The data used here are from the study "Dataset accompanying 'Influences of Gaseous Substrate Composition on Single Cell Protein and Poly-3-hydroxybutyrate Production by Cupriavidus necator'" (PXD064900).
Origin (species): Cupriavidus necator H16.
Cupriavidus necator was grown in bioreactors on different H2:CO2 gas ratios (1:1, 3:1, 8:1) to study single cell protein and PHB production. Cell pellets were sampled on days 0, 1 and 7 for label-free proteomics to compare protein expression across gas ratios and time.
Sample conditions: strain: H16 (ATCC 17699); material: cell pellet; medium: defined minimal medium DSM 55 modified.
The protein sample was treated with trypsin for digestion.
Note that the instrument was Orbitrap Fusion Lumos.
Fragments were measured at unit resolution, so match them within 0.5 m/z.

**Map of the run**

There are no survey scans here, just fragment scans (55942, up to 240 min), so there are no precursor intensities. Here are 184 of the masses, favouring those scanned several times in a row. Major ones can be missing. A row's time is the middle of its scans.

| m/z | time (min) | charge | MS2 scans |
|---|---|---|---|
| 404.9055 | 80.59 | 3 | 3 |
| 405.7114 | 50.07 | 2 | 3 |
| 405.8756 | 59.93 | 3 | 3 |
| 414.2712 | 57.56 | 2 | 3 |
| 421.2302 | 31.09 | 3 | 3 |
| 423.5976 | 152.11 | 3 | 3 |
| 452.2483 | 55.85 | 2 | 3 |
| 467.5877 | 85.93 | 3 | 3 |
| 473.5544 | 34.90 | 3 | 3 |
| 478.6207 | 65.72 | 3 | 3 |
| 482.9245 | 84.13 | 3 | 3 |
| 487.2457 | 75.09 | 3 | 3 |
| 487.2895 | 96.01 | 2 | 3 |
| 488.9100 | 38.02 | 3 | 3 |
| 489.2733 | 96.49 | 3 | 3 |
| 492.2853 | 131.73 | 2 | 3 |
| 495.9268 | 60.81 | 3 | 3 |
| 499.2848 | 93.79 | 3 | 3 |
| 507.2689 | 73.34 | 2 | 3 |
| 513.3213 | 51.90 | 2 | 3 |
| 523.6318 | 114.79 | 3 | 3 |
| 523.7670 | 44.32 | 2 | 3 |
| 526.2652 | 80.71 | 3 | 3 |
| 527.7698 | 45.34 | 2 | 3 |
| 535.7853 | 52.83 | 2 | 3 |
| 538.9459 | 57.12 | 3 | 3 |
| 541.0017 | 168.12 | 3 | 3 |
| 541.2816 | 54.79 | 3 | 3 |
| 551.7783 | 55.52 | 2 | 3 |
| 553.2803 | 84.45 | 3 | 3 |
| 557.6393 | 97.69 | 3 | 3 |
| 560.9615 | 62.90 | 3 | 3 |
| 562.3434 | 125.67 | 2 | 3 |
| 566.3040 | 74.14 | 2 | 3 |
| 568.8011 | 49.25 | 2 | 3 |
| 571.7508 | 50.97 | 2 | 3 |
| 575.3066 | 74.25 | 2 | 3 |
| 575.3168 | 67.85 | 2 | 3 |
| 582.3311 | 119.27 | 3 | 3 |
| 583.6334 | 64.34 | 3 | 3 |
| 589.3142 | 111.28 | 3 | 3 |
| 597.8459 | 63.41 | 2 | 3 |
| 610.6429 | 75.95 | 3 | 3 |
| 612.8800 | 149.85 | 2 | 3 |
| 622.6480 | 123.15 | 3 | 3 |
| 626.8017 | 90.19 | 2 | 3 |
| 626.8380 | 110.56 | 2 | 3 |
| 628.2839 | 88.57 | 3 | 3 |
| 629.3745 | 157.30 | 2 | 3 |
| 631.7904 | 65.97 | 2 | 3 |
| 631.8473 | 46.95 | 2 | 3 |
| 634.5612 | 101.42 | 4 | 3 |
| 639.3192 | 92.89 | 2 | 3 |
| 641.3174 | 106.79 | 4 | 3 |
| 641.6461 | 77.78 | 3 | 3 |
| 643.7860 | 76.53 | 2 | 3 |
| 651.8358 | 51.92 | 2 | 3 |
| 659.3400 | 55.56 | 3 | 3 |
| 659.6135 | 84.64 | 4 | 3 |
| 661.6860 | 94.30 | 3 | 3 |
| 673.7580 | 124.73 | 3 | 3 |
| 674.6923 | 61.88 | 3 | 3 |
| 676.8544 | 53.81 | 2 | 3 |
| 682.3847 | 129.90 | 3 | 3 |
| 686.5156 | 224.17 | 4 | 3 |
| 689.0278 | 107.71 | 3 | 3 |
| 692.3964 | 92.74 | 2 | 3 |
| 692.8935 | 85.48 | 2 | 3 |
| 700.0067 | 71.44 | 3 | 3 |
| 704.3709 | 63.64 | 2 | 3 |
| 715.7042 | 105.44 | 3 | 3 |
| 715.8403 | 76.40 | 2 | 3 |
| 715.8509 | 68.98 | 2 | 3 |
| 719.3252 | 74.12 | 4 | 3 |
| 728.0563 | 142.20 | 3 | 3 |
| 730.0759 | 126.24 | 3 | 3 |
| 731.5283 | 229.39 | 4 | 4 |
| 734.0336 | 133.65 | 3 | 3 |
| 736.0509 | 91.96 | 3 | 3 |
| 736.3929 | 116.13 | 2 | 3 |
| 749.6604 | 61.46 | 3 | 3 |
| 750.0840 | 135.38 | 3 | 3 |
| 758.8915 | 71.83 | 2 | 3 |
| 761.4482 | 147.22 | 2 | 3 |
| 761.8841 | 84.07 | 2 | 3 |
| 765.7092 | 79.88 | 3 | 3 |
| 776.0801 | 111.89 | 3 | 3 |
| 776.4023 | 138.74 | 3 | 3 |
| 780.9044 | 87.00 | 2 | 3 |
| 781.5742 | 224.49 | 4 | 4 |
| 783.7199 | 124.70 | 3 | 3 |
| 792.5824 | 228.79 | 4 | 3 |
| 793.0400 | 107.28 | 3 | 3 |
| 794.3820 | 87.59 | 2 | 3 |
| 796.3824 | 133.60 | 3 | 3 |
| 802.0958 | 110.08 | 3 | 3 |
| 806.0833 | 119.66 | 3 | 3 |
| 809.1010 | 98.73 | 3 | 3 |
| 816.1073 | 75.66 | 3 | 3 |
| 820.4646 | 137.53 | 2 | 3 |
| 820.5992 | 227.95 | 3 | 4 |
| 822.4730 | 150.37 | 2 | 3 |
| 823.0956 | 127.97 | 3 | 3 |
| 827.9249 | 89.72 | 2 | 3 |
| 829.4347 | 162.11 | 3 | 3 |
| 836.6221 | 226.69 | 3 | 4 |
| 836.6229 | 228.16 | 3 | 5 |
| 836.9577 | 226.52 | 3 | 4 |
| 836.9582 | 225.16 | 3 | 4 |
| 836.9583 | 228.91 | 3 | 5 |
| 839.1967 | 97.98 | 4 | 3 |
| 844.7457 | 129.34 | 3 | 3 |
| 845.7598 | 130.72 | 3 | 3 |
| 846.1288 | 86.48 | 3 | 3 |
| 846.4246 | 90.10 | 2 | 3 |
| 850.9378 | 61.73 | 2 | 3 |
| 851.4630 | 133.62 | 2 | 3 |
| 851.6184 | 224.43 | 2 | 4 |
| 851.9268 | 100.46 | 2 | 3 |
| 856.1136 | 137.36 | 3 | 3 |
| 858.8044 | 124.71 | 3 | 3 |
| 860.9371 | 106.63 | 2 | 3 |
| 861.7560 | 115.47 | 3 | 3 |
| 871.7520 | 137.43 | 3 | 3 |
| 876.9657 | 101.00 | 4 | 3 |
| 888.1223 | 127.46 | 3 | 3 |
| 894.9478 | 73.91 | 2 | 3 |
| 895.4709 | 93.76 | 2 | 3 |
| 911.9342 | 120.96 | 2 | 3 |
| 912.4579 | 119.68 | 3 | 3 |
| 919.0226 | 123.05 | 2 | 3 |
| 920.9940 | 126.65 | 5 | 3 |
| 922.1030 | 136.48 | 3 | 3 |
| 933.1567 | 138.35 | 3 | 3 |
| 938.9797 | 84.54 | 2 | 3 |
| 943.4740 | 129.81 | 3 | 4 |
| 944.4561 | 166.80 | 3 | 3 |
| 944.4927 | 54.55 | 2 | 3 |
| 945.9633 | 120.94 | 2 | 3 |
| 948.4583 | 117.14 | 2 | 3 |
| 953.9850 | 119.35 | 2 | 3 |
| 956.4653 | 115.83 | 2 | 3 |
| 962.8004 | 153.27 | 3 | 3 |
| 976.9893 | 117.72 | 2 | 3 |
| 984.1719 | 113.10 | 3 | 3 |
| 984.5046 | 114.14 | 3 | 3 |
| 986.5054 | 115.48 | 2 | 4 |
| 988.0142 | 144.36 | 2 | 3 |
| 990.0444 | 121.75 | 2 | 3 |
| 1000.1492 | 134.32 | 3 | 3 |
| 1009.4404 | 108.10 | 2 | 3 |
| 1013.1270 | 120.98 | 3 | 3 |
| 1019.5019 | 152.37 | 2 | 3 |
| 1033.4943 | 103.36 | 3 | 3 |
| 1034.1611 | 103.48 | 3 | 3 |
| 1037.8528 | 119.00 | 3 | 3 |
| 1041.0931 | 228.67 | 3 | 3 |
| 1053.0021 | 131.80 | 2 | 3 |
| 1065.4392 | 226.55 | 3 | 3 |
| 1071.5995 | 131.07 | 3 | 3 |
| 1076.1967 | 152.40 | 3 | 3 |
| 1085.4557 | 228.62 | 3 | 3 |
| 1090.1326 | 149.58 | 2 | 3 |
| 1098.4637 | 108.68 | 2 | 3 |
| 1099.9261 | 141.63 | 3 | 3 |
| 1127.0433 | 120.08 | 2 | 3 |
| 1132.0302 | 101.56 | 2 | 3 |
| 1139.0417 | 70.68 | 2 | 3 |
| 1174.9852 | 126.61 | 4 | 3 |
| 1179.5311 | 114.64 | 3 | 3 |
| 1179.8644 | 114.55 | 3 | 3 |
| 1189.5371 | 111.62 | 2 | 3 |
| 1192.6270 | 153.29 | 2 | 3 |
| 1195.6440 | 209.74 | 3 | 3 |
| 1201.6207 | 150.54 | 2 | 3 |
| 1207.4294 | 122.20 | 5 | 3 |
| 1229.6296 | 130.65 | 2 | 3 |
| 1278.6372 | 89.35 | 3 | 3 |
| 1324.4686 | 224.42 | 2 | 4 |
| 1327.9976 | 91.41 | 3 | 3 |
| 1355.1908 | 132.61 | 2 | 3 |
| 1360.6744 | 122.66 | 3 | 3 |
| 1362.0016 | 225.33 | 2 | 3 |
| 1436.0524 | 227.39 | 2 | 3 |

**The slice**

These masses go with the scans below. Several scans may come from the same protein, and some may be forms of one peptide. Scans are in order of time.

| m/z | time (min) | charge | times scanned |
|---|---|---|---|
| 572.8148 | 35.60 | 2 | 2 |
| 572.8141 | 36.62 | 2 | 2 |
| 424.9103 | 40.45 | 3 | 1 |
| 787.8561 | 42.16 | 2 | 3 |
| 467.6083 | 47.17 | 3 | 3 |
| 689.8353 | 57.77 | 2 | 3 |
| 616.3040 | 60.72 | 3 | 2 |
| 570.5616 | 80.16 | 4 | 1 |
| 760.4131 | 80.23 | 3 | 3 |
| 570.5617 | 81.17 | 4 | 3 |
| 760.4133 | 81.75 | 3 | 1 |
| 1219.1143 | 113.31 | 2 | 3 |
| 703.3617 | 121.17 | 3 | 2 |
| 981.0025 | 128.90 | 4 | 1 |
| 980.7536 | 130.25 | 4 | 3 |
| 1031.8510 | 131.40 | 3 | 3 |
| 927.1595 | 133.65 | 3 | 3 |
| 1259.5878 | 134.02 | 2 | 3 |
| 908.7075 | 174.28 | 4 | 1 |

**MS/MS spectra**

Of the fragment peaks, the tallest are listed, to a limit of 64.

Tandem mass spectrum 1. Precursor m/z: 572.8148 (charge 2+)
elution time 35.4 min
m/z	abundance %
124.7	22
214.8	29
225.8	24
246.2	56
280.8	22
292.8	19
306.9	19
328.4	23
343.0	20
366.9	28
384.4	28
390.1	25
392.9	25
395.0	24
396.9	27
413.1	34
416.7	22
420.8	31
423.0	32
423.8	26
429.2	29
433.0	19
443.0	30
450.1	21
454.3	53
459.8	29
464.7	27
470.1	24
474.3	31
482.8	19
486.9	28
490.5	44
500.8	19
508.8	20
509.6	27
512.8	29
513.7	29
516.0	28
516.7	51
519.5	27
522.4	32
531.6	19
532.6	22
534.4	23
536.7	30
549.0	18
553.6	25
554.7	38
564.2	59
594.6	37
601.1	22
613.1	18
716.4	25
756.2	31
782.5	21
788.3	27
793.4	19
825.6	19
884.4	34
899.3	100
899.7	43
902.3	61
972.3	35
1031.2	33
Top candidate: not identified

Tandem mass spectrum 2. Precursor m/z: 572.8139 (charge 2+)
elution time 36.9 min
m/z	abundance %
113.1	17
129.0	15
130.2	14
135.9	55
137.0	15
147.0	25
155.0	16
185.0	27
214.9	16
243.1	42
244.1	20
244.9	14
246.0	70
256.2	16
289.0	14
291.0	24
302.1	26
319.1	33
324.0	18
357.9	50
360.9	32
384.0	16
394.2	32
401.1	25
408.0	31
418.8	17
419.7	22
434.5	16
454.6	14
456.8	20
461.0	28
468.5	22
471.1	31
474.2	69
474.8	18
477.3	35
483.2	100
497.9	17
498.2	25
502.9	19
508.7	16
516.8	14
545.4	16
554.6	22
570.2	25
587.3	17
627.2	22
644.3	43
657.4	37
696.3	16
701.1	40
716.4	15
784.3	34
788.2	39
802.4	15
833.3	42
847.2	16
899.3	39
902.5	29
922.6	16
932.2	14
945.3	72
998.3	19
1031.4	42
Top candidate: LEDAGAKVDVK
Match probability: 85%
Other candidates: something else (15%)
Annotated peaks:
* 246.0 = y2
* 357.9 = b3
* 1031.4 = y10
* 243.1 = b2
* 899.3 = b9
* 784.3 = b8
* 360.9 = y3
* 394.2 = y8++
* 902.5 = y9
* 570.2 = y5-H2O
* 147.0 = y1
* 401.1 = a4
* 998.3 = b10
* 214.9 = a2
* 716.4 = y7
* 129.0 = y1-H2O

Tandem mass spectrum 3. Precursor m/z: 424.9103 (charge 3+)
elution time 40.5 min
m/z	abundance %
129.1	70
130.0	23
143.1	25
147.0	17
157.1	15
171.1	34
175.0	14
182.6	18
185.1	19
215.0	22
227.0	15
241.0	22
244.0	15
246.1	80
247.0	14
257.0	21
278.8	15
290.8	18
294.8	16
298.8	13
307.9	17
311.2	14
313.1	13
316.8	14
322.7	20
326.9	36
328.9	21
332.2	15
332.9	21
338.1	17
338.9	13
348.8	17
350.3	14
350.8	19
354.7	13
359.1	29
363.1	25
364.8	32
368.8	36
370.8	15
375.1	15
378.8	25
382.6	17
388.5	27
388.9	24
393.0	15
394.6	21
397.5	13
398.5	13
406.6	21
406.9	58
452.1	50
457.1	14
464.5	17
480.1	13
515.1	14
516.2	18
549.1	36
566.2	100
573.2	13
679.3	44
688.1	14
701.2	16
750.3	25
Top candidate: KLEDAGAKVDVK
Match probability: 99%
Other candidates: none in contention
Annotated peaks:
* 246.1 = y2
* 129.1 = y1-H2O
* 406.9 = b8++
* 452.1 = y9++
* 359.1 = y7++
* 516.2 = y10++
* 307.9 = b6++
* 147.0 = y1

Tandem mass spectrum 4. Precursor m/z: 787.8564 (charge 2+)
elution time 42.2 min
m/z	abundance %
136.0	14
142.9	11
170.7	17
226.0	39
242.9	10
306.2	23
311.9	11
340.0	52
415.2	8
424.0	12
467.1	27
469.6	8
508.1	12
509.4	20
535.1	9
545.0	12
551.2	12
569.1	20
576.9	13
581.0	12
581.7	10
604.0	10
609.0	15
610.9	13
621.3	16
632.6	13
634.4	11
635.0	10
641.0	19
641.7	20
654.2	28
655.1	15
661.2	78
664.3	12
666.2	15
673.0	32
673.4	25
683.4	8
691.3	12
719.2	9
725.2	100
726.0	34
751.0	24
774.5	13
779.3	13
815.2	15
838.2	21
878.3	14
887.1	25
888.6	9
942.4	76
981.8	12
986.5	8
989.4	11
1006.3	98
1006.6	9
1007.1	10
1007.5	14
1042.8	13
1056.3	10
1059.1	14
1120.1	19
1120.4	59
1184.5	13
Top candidate: NDPQNPALAGM[+15.9949]M[+15.9949]QR
Match probability: 99%
Other candidates: none in contention
Annotated peaks:
* 725.2 = y6
* 1006.3 = y9
* 1120.4 = y10
* 726.0 = y6 13C
* 673.0 = y12++
* 654.2 = y5
* 838.2 = y7
* 569.1 = b5
* 655.1 = y5 13C
* 666.2 = b6
* 551.2 = b5-H2O
* 989.4 = y9-NH3
* 719.2 = b7-H2O

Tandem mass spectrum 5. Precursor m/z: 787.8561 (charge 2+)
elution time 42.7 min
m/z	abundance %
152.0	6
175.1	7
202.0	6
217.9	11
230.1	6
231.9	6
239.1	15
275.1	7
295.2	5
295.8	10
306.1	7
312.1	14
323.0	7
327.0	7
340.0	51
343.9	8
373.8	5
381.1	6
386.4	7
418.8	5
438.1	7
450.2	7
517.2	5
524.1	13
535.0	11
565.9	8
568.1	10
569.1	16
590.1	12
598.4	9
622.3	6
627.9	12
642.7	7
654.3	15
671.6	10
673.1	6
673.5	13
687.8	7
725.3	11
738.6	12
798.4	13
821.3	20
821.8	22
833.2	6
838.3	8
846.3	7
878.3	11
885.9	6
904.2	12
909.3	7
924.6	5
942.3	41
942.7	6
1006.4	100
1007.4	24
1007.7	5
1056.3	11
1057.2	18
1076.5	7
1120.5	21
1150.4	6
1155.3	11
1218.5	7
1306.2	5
The same precursor as scan 4. Shared peaks include that scan's b5, y5, y6, y7, y9 and y10.
Top candidate: NDPQNPALAGM[+15.9949]M[+15.9949]QR
Match probability: 99%
Other candidates: none in contention
Annotated peaks:
* 1006.4 = y9
* 1007.4 = y9 13C
* 1120.5 = y10
* 821.3 = y7-NH3
* 569.1 = b5
* 654.3 = y5
* 673.5 = y12++
* 725.3 = y6
* 838.3 = y7
* 175.1 = y1
* 438.1 = b4-NH3
* 450.2 = y3
* 327.0 = b3
* 909.3 = y8
* 833.2 = b8-NH3
* 202.0 = a2
* 230.1 = b2

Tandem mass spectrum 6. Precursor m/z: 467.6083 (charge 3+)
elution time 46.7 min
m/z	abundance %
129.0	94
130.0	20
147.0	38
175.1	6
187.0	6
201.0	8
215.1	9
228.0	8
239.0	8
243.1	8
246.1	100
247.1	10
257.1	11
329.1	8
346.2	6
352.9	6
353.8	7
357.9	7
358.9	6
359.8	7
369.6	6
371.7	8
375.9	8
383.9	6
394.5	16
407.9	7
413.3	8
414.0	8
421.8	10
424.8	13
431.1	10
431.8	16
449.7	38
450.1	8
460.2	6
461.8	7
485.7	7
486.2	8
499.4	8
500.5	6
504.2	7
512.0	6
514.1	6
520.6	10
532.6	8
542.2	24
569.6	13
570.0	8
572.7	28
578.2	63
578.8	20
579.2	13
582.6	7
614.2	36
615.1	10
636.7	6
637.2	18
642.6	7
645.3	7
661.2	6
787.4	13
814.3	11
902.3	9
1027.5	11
Relative to scan 3, this peptide measures about 128.09 Da heavier. Shared peaks include that scan's y1 and y2. Moved by the same mass, divided by the ion's charge: that scan's b6++ to 371.7 (b7++ here).
Top candidate: KKLEDAGAKVDVK
Match probability: 99%
Other candidates: none in contention
Annotated peaks:
* 246.1 = y2
* 129.0 = y1-H2O or b2++
* 578.2 = b11++
* 147.0 = y1
* 614.2 = b5
* 572.7 = y11++
* 637.2 = y12++
* 394.5 = y8++
* 787.4 = y8
* 257.1 = b2
* 520.6 = b10++
* 615.1 = b5 13C
* 902.3 = y9
* 371.7 = b7++
* 228.0 = y2-H2O
* 499.4 = b4
* 460.2 = y4

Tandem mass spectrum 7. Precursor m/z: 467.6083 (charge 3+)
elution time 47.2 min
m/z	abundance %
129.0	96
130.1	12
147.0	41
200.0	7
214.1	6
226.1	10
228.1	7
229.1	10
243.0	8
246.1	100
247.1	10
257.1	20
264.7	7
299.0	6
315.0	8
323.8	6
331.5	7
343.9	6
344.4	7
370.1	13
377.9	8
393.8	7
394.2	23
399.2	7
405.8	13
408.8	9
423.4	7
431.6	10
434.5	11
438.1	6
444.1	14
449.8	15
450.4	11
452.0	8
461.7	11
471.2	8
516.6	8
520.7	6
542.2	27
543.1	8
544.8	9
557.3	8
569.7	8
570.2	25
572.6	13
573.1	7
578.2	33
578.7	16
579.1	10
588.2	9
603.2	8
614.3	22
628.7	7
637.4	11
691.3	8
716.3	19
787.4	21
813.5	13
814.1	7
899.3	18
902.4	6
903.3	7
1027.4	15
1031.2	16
Same precursor as scan 6. Shared peaks include scan 6's b10++, b11++, y1, y2, y8, y8++, y9 and y11++.
Top candidate: KKLEDAGAKVDVK
Match probability: 99%
Other candidates: none in contention
Annotated peaks:
* 246.1 = y2
* 129.0 = y1-H2O or b2++
* 147.0 = y1
* 578.2 = b11++
* 394.2 = y8++
* 614.3 = b5
* 787.4 = y8
* 257.1 = b2
* 716.3 = y7
* 572.6 = y11++
* 370.1 = b3
* 813.5 = b8
* 461.7 = p-H2O+++
* 588.2 = y5
* 516.6 = y10++
* 569.7 = b11-NH3++ or b11-H2O++
* 228.1 = y2-H2O
* 520.7 = b10++
* 902.4 = y9

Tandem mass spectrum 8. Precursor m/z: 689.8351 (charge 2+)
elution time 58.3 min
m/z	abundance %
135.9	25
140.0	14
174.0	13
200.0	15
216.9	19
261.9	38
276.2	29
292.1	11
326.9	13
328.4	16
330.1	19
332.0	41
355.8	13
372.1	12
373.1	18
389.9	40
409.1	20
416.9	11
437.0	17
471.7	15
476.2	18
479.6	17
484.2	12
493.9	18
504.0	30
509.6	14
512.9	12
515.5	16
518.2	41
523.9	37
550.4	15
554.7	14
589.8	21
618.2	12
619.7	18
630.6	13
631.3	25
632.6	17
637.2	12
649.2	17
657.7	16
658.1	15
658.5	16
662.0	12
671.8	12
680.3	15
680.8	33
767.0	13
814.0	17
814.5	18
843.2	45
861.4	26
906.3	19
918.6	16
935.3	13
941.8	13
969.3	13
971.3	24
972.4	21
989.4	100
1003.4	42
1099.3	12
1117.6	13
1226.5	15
Top candidate: M[+15.9949]NQQETILETR
Match probability: 99%
Other candidates: none in contention
Annotated peaks:
* 989.4 = y8
* 843.2 = b7-H2O
* 518.2 = y4 or b4
* 389.9 = b3
* 261.9 = b2
* 680.8 = p-H2O++
* 276.2 = y2
* 861.4 = y7 or b7
* 631.3 = y5
* 373.1 = b3-NH3
* 1117.6 = y9
* 372.1 = b3-H2O

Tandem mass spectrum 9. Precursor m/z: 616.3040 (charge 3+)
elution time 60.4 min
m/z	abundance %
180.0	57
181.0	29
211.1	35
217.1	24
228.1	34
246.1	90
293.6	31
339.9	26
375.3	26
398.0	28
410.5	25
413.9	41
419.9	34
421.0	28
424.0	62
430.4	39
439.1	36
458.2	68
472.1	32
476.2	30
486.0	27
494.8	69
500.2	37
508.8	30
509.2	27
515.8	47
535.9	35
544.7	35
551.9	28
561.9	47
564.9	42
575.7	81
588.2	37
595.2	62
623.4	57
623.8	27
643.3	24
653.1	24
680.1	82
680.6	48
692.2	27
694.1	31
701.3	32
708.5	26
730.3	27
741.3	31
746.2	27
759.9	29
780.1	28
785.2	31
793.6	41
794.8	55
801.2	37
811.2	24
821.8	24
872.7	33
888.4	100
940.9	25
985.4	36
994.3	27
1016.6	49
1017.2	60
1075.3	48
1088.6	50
Top candidate: LM[+15.9949]NIENVTDASGKPDAR
Match probability: 99%
Other candidates: none in contention
Annotated peaks:
* 246.1 = y2
* 680.1 = y13++
* 458.2 = y4
* 1017.2 = y10
* 793.6 = y15++
* 801.2 = y8 or b15++
* 228.1 = y2-H2O
* 509.2 = y10++
* 730.3 = y7
* 339.9 = y10+++
* 643.3 = y6

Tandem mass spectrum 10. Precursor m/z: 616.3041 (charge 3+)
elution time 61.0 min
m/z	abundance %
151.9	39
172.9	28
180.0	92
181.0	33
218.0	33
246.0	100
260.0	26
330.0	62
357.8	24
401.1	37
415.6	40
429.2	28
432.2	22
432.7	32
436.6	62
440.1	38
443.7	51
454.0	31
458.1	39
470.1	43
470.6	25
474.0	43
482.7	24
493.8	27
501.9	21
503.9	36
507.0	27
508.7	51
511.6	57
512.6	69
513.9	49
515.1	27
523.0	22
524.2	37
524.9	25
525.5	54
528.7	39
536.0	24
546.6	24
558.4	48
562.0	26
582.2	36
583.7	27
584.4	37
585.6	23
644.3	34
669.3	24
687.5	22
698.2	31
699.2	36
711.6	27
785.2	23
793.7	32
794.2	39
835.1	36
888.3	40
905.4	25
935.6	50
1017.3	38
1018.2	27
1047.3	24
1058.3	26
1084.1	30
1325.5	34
The same precursor as scan 9. Shared peaks include scan 9's y2, y4 and y10.
Top candidate: LM[+15.9949]NIENVTDASGKPDAR
Match probability: 90%
Other candidates: none in contention
Annotated peaks:
* 246.0 = y2
* 458.1 = y4
* 794.2 = y15++
* 1017.3 = y10
* 524.2 = b9++
* 401.1 = y8++
* 454.0 = y13+++
* 515.1 = b9-H2O++ or b9-NH3++
* 1018.2 = y10 13C

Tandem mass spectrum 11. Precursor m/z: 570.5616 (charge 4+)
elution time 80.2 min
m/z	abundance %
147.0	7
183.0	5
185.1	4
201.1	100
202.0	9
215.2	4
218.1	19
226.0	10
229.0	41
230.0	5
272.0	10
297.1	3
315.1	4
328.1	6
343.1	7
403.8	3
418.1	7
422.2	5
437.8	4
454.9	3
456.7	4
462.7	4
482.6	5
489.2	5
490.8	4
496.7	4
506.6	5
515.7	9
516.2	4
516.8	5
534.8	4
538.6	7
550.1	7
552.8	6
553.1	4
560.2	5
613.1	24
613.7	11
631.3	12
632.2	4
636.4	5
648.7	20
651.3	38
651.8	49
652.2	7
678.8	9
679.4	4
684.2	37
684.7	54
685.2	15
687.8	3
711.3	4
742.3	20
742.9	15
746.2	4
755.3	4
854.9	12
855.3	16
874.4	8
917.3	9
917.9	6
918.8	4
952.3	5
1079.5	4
Top candidate: DLVDGAPKPVKEGVDKAAAAEAK
Match probability: 99%
Other candidates: none in contention
Annotated peaks:
* 201.1 = a2
* 684.7 = y21+++
* 651.8 = y20+++
* 229.0 = b2
* 613.1 = y19+++
* 218.1 = y2
* 855.3 = y17++
* 742.9 = y15++
* 631.3 = y7
* 515.7 = y11++
* 874.4 = y9
* 418.1 = y4
* 147.0 = y1
* 328.1 = b3
* 489.2 = y5
* 560.2 = y6
* 632.2 = y7 13C
* 496.7 = b10++
* 437.8 = y9++

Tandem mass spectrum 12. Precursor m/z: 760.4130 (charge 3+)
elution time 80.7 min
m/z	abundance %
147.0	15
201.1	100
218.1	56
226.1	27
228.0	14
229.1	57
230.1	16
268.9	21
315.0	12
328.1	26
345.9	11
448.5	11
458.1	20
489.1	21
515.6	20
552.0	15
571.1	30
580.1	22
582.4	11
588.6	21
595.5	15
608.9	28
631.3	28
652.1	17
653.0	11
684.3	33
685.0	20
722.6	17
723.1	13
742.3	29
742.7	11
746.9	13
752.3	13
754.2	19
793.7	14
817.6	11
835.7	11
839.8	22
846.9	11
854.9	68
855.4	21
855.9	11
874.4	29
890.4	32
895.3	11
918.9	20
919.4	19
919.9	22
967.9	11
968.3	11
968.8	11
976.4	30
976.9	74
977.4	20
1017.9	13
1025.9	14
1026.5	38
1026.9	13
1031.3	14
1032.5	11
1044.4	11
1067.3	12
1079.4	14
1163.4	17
The same neutral mass as scan 11, in a different charge state. The peaks in common include scan 11's y1, y2, y5, y7, y9, y11++, y17++ and y21+++.
Top candidate: DLVDGAPKPVKEGVDKAAAAEAK
Match probability: 99%
Other candidates: none in contention
Annotated peaks:
* 201.1 = a2
* 976.9 = y20++
* 854.9 = y17++
* 229.1 = b2
* 218.1 = y2
* 1026.5 = y21++
* 684.3 = y21+++
* 890.4 = y18++
* 571.1 = b6
* 874.4 = y9
* 742.3 = y15++ or y8-NH3
* 631.3 = y7
* 328.1 = b3
* 489.1 = y5
* 918.9 = y19++
* 515.6 = y11++
* 147.0 = y1
* 1067.3 = b22++

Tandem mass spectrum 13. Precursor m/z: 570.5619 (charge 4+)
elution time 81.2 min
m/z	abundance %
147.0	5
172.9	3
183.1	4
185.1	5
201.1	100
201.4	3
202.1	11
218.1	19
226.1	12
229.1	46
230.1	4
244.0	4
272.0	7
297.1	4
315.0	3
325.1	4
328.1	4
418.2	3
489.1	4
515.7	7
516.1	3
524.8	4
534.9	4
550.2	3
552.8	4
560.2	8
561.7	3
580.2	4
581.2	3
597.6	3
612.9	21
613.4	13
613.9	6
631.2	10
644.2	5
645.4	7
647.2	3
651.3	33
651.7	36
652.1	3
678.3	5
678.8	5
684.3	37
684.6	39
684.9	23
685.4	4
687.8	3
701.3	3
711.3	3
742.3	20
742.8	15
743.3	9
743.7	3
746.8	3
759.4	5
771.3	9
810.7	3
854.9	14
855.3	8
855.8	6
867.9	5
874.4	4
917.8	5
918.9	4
Same precursor as scan 11. Shared peaks include that scan's y7, y9, y11++, y15++, y17++, y19+++, y20+++ and y21+++.
Top candidate: DLVDGAPKPVKEGVDKAAAAEAK
Match probability: 99%
Other candidates: none in contention
Annotated peaks:
* 201.1 = a2
* 229.1 = b2
* 684.6 = y21+++
* 651.7 = y20+++
* 684.9 = y14-H2O++
* 612.9 = y19+++
* 218.1 = y2
* 742.8 = y15++
* 854.9 = y17++
* 631.2 = y7
* 560.2 = y6
* 515.7 = y11++
* 759.4 = y8
* 147.0 = y1
* 874.4 = y9
* 489.1 = y5
* 328.1 = b3
* 418.2 = y4

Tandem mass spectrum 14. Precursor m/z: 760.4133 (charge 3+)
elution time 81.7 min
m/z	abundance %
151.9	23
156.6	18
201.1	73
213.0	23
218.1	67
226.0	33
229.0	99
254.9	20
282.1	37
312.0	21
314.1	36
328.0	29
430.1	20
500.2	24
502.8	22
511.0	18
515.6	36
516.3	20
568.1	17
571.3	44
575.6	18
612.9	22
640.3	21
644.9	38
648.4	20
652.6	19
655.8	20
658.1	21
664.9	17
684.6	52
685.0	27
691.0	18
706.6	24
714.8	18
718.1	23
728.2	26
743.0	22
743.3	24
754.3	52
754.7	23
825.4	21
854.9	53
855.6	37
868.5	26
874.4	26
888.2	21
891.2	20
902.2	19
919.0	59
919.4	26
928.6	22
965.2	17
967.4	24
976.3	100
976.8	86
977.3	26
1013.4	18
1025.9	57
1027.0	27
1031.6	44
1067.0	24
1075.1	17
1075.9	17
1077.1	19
The same neutral mass as scan 13, at another charge. Shared peaks include that scan's b2, b3, y2, y9, y11++, y17++ and y21+++.
Top candidate: DLVDGAPKPVKEGVDKAAAAEAK
Match probability: 99%
Other candidates: none in contention
Annotated peaks:
* 976.3 = y20++
* 229.0 = b2
* 201.1 = a2
* 218.1 = y2
* 919.0 = y19++
* 1025.9 = y21++
* 854.9 = y17++
* 754.3 = p-H2O+++
* 684.6 = y21+++
* 1031.6 = b21++
* 571.3 = b6
* 515.6 = y11++
* 328.0 = b3
* 874.4 = y9
* 500.2 = b5
* 1067.0 = b22++
* 825.4 = b16++

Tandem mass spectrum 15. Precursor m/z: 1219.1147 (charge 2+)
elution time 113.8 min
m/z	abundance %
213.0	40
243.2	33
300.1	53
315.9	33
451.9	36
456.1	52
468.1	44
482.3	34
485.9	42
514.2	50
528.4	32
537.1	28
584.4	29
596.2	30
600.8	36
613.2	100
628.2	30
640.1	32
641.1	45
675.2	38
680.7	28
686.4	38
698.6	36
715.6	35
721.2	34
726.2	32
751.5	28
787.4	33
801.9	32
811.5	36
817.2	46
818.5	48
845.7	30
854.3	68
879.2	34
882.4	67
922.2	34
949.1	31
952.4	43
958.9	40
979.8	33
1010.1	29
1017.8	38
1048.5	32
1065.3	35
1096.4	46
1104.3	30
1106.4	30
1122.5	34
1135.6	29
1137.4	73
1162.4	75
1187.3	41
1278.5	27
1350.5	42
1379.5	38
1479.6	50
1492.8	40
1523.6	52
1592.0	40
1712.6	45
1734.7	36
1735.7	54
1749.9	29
Top candidate: VLEGDVLKPLAGEGNGANGALGADEA
Match probability: 90%
Other candidates: none in contention
Annotated peaks:
* 613.2 = b6
* 854.3 = b8
* 514.2 = b5
* 817.2 = y9
* 213.0 = b2
* 1492.8 = b15
* 1734.7 = b18
* 726.2 = b7
* 1048.5 = y23++
* 596.2 = b6-NH3
* 1135.6 = b11
* 680.7 = b14-H2O++

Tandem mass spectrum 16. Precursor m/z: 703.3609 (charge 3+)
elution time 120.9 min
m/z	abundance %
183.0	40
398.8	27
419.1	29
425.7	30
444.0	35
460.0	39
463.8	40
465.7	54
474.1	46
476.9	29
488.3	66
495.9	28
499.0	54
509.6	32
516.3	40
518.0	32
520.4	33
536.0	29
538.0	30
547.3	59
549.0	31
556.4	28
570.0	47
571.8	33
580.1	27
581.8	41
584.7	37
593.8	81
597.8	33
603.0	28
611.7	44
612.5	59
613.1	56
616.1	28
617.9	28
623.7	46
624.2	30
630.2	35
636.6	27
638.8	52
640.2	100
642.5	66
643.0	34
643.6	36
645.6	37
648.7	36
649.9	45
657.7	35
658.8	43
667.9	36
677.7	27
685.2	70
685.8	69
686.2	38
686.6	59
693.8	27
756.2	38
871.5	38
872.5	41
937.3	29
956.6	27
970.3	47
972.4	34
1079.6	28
Top candidate: unknown

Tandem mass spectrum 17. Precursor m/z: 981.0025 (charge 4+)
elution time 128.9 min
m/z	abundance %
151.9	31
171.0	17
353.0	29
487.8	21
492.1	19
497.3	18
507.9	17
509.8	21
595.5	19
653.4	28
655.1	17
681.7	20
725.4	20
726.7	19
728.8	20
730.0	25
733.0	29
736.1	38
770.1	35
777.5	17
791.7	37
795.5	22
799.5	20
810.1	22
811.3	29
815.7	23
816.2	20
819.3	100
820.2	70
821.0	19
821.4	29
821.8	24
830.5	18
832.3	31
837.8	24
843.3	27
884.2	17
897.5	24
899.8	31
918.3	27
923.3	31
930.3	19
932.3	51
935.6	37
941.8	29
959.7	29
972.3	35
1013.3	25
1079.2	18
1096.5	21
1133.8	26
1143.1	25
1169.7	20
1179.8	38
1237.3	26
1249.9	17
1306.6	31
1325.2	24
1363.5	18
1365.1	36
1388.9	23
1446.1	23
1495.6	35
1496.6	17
Top candidate: no confident match

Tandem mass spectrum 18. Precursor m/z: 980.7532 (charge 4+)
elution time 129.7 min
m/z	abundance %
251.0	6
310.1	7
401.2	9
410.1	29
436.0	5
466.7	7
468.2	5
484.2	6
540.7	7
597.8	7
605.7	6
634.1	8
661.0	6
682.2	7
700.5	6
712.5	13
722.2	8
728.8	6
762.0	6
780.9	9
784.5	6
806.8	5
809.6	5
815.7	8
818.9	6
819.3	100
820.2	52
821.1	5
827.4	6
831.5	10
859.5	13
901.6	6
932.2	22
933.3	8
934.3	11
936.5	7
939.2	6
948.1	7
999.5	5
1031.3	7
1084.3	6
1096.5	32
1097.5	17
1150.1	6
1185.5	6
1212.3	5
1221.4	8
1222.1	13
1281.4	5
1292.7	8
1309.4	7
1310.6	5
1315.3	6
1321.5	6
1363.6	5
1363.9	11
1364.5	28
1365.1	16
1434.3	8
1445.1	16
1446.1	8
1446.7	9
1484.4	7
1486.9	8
Top candidate: IAVTEANKLGVPVIGVVDTNHSPEGIDYVIPGNDDSSK
Match probability: 90%
Other candidates: none in contention
Annotated peaks:
* 819.3 = y8
* 820.2 = y8 13C
* 1096.5 = b11
* 410.1 = y8++
* 1364.5 = y26++
* 932.2 = y9
* 1097.5 = b11 13C
* 1445.1 = b28++
* 722.2 = y7
* 1292.7 = b13
* 933.3 = y9 13C
* 466.7 = y9++
* 1309.4 = y12
* 1031.3 = y10
* 827.4 = b8
* 939.2 = b19++
* 436.0 = y4
* 1363.6 = b27++

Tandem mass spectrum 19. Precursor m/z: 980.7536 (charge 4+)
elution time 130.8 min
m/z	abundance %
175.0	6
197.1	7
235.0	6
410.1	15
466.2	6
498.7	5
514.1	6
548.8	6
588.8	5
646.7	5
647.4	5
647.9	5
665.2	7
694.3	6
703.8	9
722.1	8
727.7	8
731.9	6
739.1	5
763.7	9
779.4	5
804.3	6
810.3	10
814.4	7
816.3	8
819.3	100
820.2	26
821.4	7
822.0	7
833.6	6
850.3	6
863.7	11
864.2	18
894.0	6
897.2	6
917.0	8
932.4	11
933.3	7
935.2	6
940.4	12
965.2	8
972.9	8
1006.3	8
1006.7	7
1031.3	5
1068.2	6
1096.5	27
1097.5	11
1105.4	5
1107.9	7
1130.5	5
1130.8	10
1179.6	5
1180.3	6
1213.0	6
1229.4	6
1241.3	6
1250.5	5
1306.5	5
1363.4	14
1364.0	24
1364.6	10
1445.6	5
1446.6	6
Same precursor as scan 18. The peaks in common include that scan's b11, y7, y8, y8++, y9 and y10.
Top candidate: IAVTEANKLGVPVIGVVDTNHSPEGIDYVIPGNDDSSK
Match probability: 99%
Other candidates: none in contention
Annotated peaks:
* 819.3 = y8
* 1096.5 = b11
* 820.2 = y8 13C
* 1364.0 = y26++ or b27++
* 410.1 = y8++
* 940.4 = b9
* 1097.5 = b11 13C
* 932.4 = y9
* 810.3 = b8-NH3
* 703.8 = b14++
* 722.1 = y7
* 933.3 = y9 13C
* 665.2 = y6
* 731.9 = b15++
* 514.1 = b5
* 548.8 = b11++
* 1031.3 = y10

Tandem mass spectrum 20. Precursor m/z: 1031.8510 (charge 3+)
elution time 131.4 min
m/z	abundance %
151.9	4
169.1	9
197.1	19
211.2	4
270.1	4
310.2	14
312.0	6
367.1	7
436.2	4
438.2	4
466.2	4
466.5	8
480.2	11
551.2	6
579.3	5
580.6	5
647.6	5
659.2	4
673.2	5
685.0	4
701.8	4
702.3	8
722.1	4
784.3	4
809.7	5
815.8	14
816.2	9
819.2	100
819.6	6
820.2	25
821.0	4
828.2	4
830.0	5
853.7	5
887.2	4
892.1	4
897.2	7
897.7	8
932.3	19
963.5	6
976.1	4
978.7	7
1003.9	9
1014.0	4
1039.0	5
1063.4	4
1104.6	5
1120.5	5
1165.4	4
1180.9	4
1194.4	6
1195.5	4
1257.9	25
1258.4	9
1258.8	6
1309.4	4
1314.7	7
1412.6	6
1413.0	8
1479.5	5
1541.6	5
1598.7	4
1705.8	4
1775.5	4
Relative to scan 18, the neutral mass is about 826.45 Da lighter. Recurring here: scan 18's y4, y7, y8, y9 and y12. Moved by the same mass: scan 18's b11 to 270.1 (b3 here), b13 to 466.2 (b5 here).
Top candidate: LGVPVIGVVDTNHSPEGIDYVIPGNDDSSK
Match probability: 90%
Other candidates: none in contention
Annotated peaks:
* 819.2 = y8
* 1257.9 = y24++
* 932.3 = y9
* 1413.0 = y27++
* 367.1 = b4
* 1314.7 = y25++
* 551.2 = y5
* 1194.4 = y11
* 1479.5 = y14
* 579.3 = b6
* 1309.4 = y12
* 722.1 = y7
* 270.1 = b3
* 1705.8 = y16
* 436.2 = y4
* 1195.5 = y11 13C
* 466.2 = b5
* 438.2 = a5

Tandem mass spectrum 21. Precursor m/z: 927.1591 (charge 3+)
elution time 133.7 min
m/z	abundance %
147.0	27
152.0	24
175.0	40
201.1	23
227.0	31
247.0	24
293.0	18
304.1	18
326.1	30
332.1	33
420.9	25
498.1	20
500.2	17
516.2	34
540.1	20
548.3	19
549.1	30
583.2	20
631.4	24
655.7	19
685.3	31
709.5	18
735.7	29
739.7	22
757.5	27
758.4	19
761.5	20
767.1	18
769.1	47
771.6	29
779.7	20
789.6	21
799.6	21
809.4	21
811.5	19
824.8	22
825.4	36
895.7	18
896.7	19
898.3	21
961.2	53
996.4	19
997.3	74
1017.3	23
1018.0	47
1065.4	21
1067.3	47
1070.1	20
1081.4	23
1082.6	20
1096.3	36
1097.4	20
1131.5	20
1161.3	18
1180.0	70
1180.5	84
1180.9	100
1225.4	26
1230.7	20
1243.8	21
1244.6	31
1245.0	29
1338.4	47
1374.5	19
Top candidate: EYGAPEVLQLTERPDPVAGAGEVLIR
Match probability: 99%
Other candidates: none in contention
Annotated peaks:
* 1180.5 = y22++
* 961.2 = y18++
* 1067.3 = y20++
* 1018.0 = y19++
* 175.0 = y1
* 332.1 = b3-H2O
* 1244.6 = y24++
* 757.5 = y7
* 201.1 = y3++
* 1081.4 = y11
* 898.3 = b16++
* 1131.5 = y21++ or b22-H2O++
* 293.0 = b2
* 500.2 = y4 or b5-H2O

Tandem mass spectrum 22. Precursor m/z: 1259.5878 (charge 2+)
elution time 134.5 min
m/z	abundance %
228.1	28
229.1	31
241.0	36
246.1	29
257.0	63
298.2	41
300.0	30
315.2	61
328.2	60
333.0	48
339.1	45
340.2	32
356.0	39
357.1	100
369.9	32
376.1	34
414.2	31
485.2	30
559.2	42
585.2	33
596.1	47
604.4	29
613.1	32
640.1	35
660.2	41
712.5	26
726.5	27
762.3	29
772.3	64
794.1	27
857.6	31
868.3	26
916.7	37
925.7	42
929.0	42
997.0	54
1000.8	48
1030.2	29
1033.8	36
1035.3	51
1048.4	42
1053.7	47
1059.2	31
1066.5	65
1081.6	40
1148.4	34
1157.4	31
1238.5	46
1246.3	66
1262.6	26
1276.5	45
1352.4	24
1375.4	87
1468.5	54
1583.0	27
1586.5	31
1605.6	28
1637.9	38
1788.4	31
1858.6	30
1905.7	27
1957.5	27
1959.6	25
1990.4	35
Top candidate: ANAVQEVVEAARGGDDEFVEVQEG
Match probability: 90%
Other candidates: none in contention
Annotated peaks:
* 257.0 = b3
* 333.0 = y3
* 596.1 = b6-NH3
* 1238.5 = b12
* 339.1 = b4-NH3
* 660.2 = y6
* 356.0 = b4
* 613.1 = b6
* 229.1 = a3
* 1858.6 = b18
* 1905.7 = y18
* 794.1 = b8-NH3
* 1262.6 = y12-H2O
* 712.5 = b7
* 1352.4 = b14

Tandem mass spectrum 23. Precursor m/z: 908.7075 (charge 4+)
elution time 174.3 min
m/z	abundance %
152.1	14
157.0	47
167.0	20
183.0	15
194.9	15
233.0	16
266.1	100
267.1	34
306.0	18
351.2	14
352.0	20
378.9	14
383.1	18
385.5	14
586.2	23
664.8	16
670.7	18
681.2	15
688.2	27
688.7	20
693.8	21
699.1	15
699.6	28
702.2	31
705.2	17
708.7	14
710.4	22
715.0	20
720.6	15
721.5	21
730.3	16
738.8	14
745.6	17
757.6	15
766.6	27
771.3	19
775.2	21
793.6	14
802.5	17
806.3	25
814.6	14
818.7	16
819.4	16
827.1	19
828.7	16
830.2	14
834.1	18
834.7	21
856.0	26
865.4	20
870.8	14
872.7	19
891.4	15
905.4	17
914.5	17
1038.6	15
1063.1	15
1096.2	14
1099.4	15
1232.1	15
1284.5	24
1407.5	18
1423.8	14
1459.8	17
Top candidate: unidentified

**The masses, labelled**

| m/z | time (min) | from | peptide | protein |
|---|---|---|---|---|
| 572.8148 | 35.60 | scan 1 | no label | - |
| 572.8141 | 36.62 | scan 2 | LEDAGAKVDVK | rplL |
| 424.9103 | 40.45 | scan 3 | KLEDAGAKVDVK | rplL |
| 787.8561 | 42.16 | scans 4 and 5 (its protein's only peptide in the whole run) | NDPQNPALAGM[+15.9949]M[+15.9949]QR | serC (rests on one peptide) |
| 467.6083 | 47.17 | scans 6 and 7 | KKLEDAGAKVDVK | rplL |
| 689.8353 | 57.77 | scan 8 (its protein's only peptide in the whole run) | M[+15.9949]NQQETILETR | ABC transporter ATP-binding protein (Q0K5K2) (rests on one peptide) |
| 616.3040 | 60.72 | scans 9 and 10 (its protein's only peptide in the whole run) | LM[+15.9949]NIENVTDASGKPDAR | Cytochrome c biogenesis protein ResB (Q0K653) (rests on one peptide) |
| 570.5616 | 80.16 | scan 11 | DLVDGAPKPVKEGVDKAAAAEAK | rplL |
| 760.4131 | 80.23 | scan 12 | DLVDGAPKPVKEGVDKAAAAEAK | rplL |
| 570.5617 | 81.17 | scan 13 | DLVDGAPKPVKEGVDKAAAAEAK | rplL |
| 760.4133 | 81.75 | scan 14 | DLVDGAPKPVKEGVDKAAAAEAK | rplL |
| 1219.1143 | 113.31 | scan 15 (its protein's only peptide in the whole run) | VLEGDVLKPLAGEGNGANGALGADEA | xseB (rests on one peptide) |
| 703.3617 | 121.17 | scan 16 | no label | - |
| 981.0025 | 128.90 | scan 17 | no label | - |
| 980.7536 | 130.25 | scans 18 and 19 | IAVTEANKLGVPVIGVVDTNHSPEGIDYVIPGNDDSSK | rpsB |
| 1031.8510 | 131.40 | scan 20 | LGVPVIGVVDTNHSPEGIDYVIPGNDDSSK | rpsB |
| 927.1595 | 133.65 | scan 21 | EYGAPEVLQLTERPDPVAGAGEVLIR | NAD(P)H-quinone oxidoreductase (Q0KCT3) |
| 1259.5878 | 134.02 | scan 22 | ANAVQEVVEAARGGDDEFVEVQEG | rpsB |
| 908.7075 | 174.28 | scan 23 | no label | - |

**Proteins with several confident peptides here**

- Scans 2, 3, 6, 7, 11, 12, 13 and 14: 4 peptides of Large ribosomal subunit protein bL12 (rplL, Q0K605). These scans cover residues 89-124 of its 124 residues.
- Scans 18, 19, 20 and 22: 3 peptides of Small ribosomal subunit protein uS2 (rpsB, Q0KA16). These scans cover residues 170-207 and 225-248 of its 248 residues.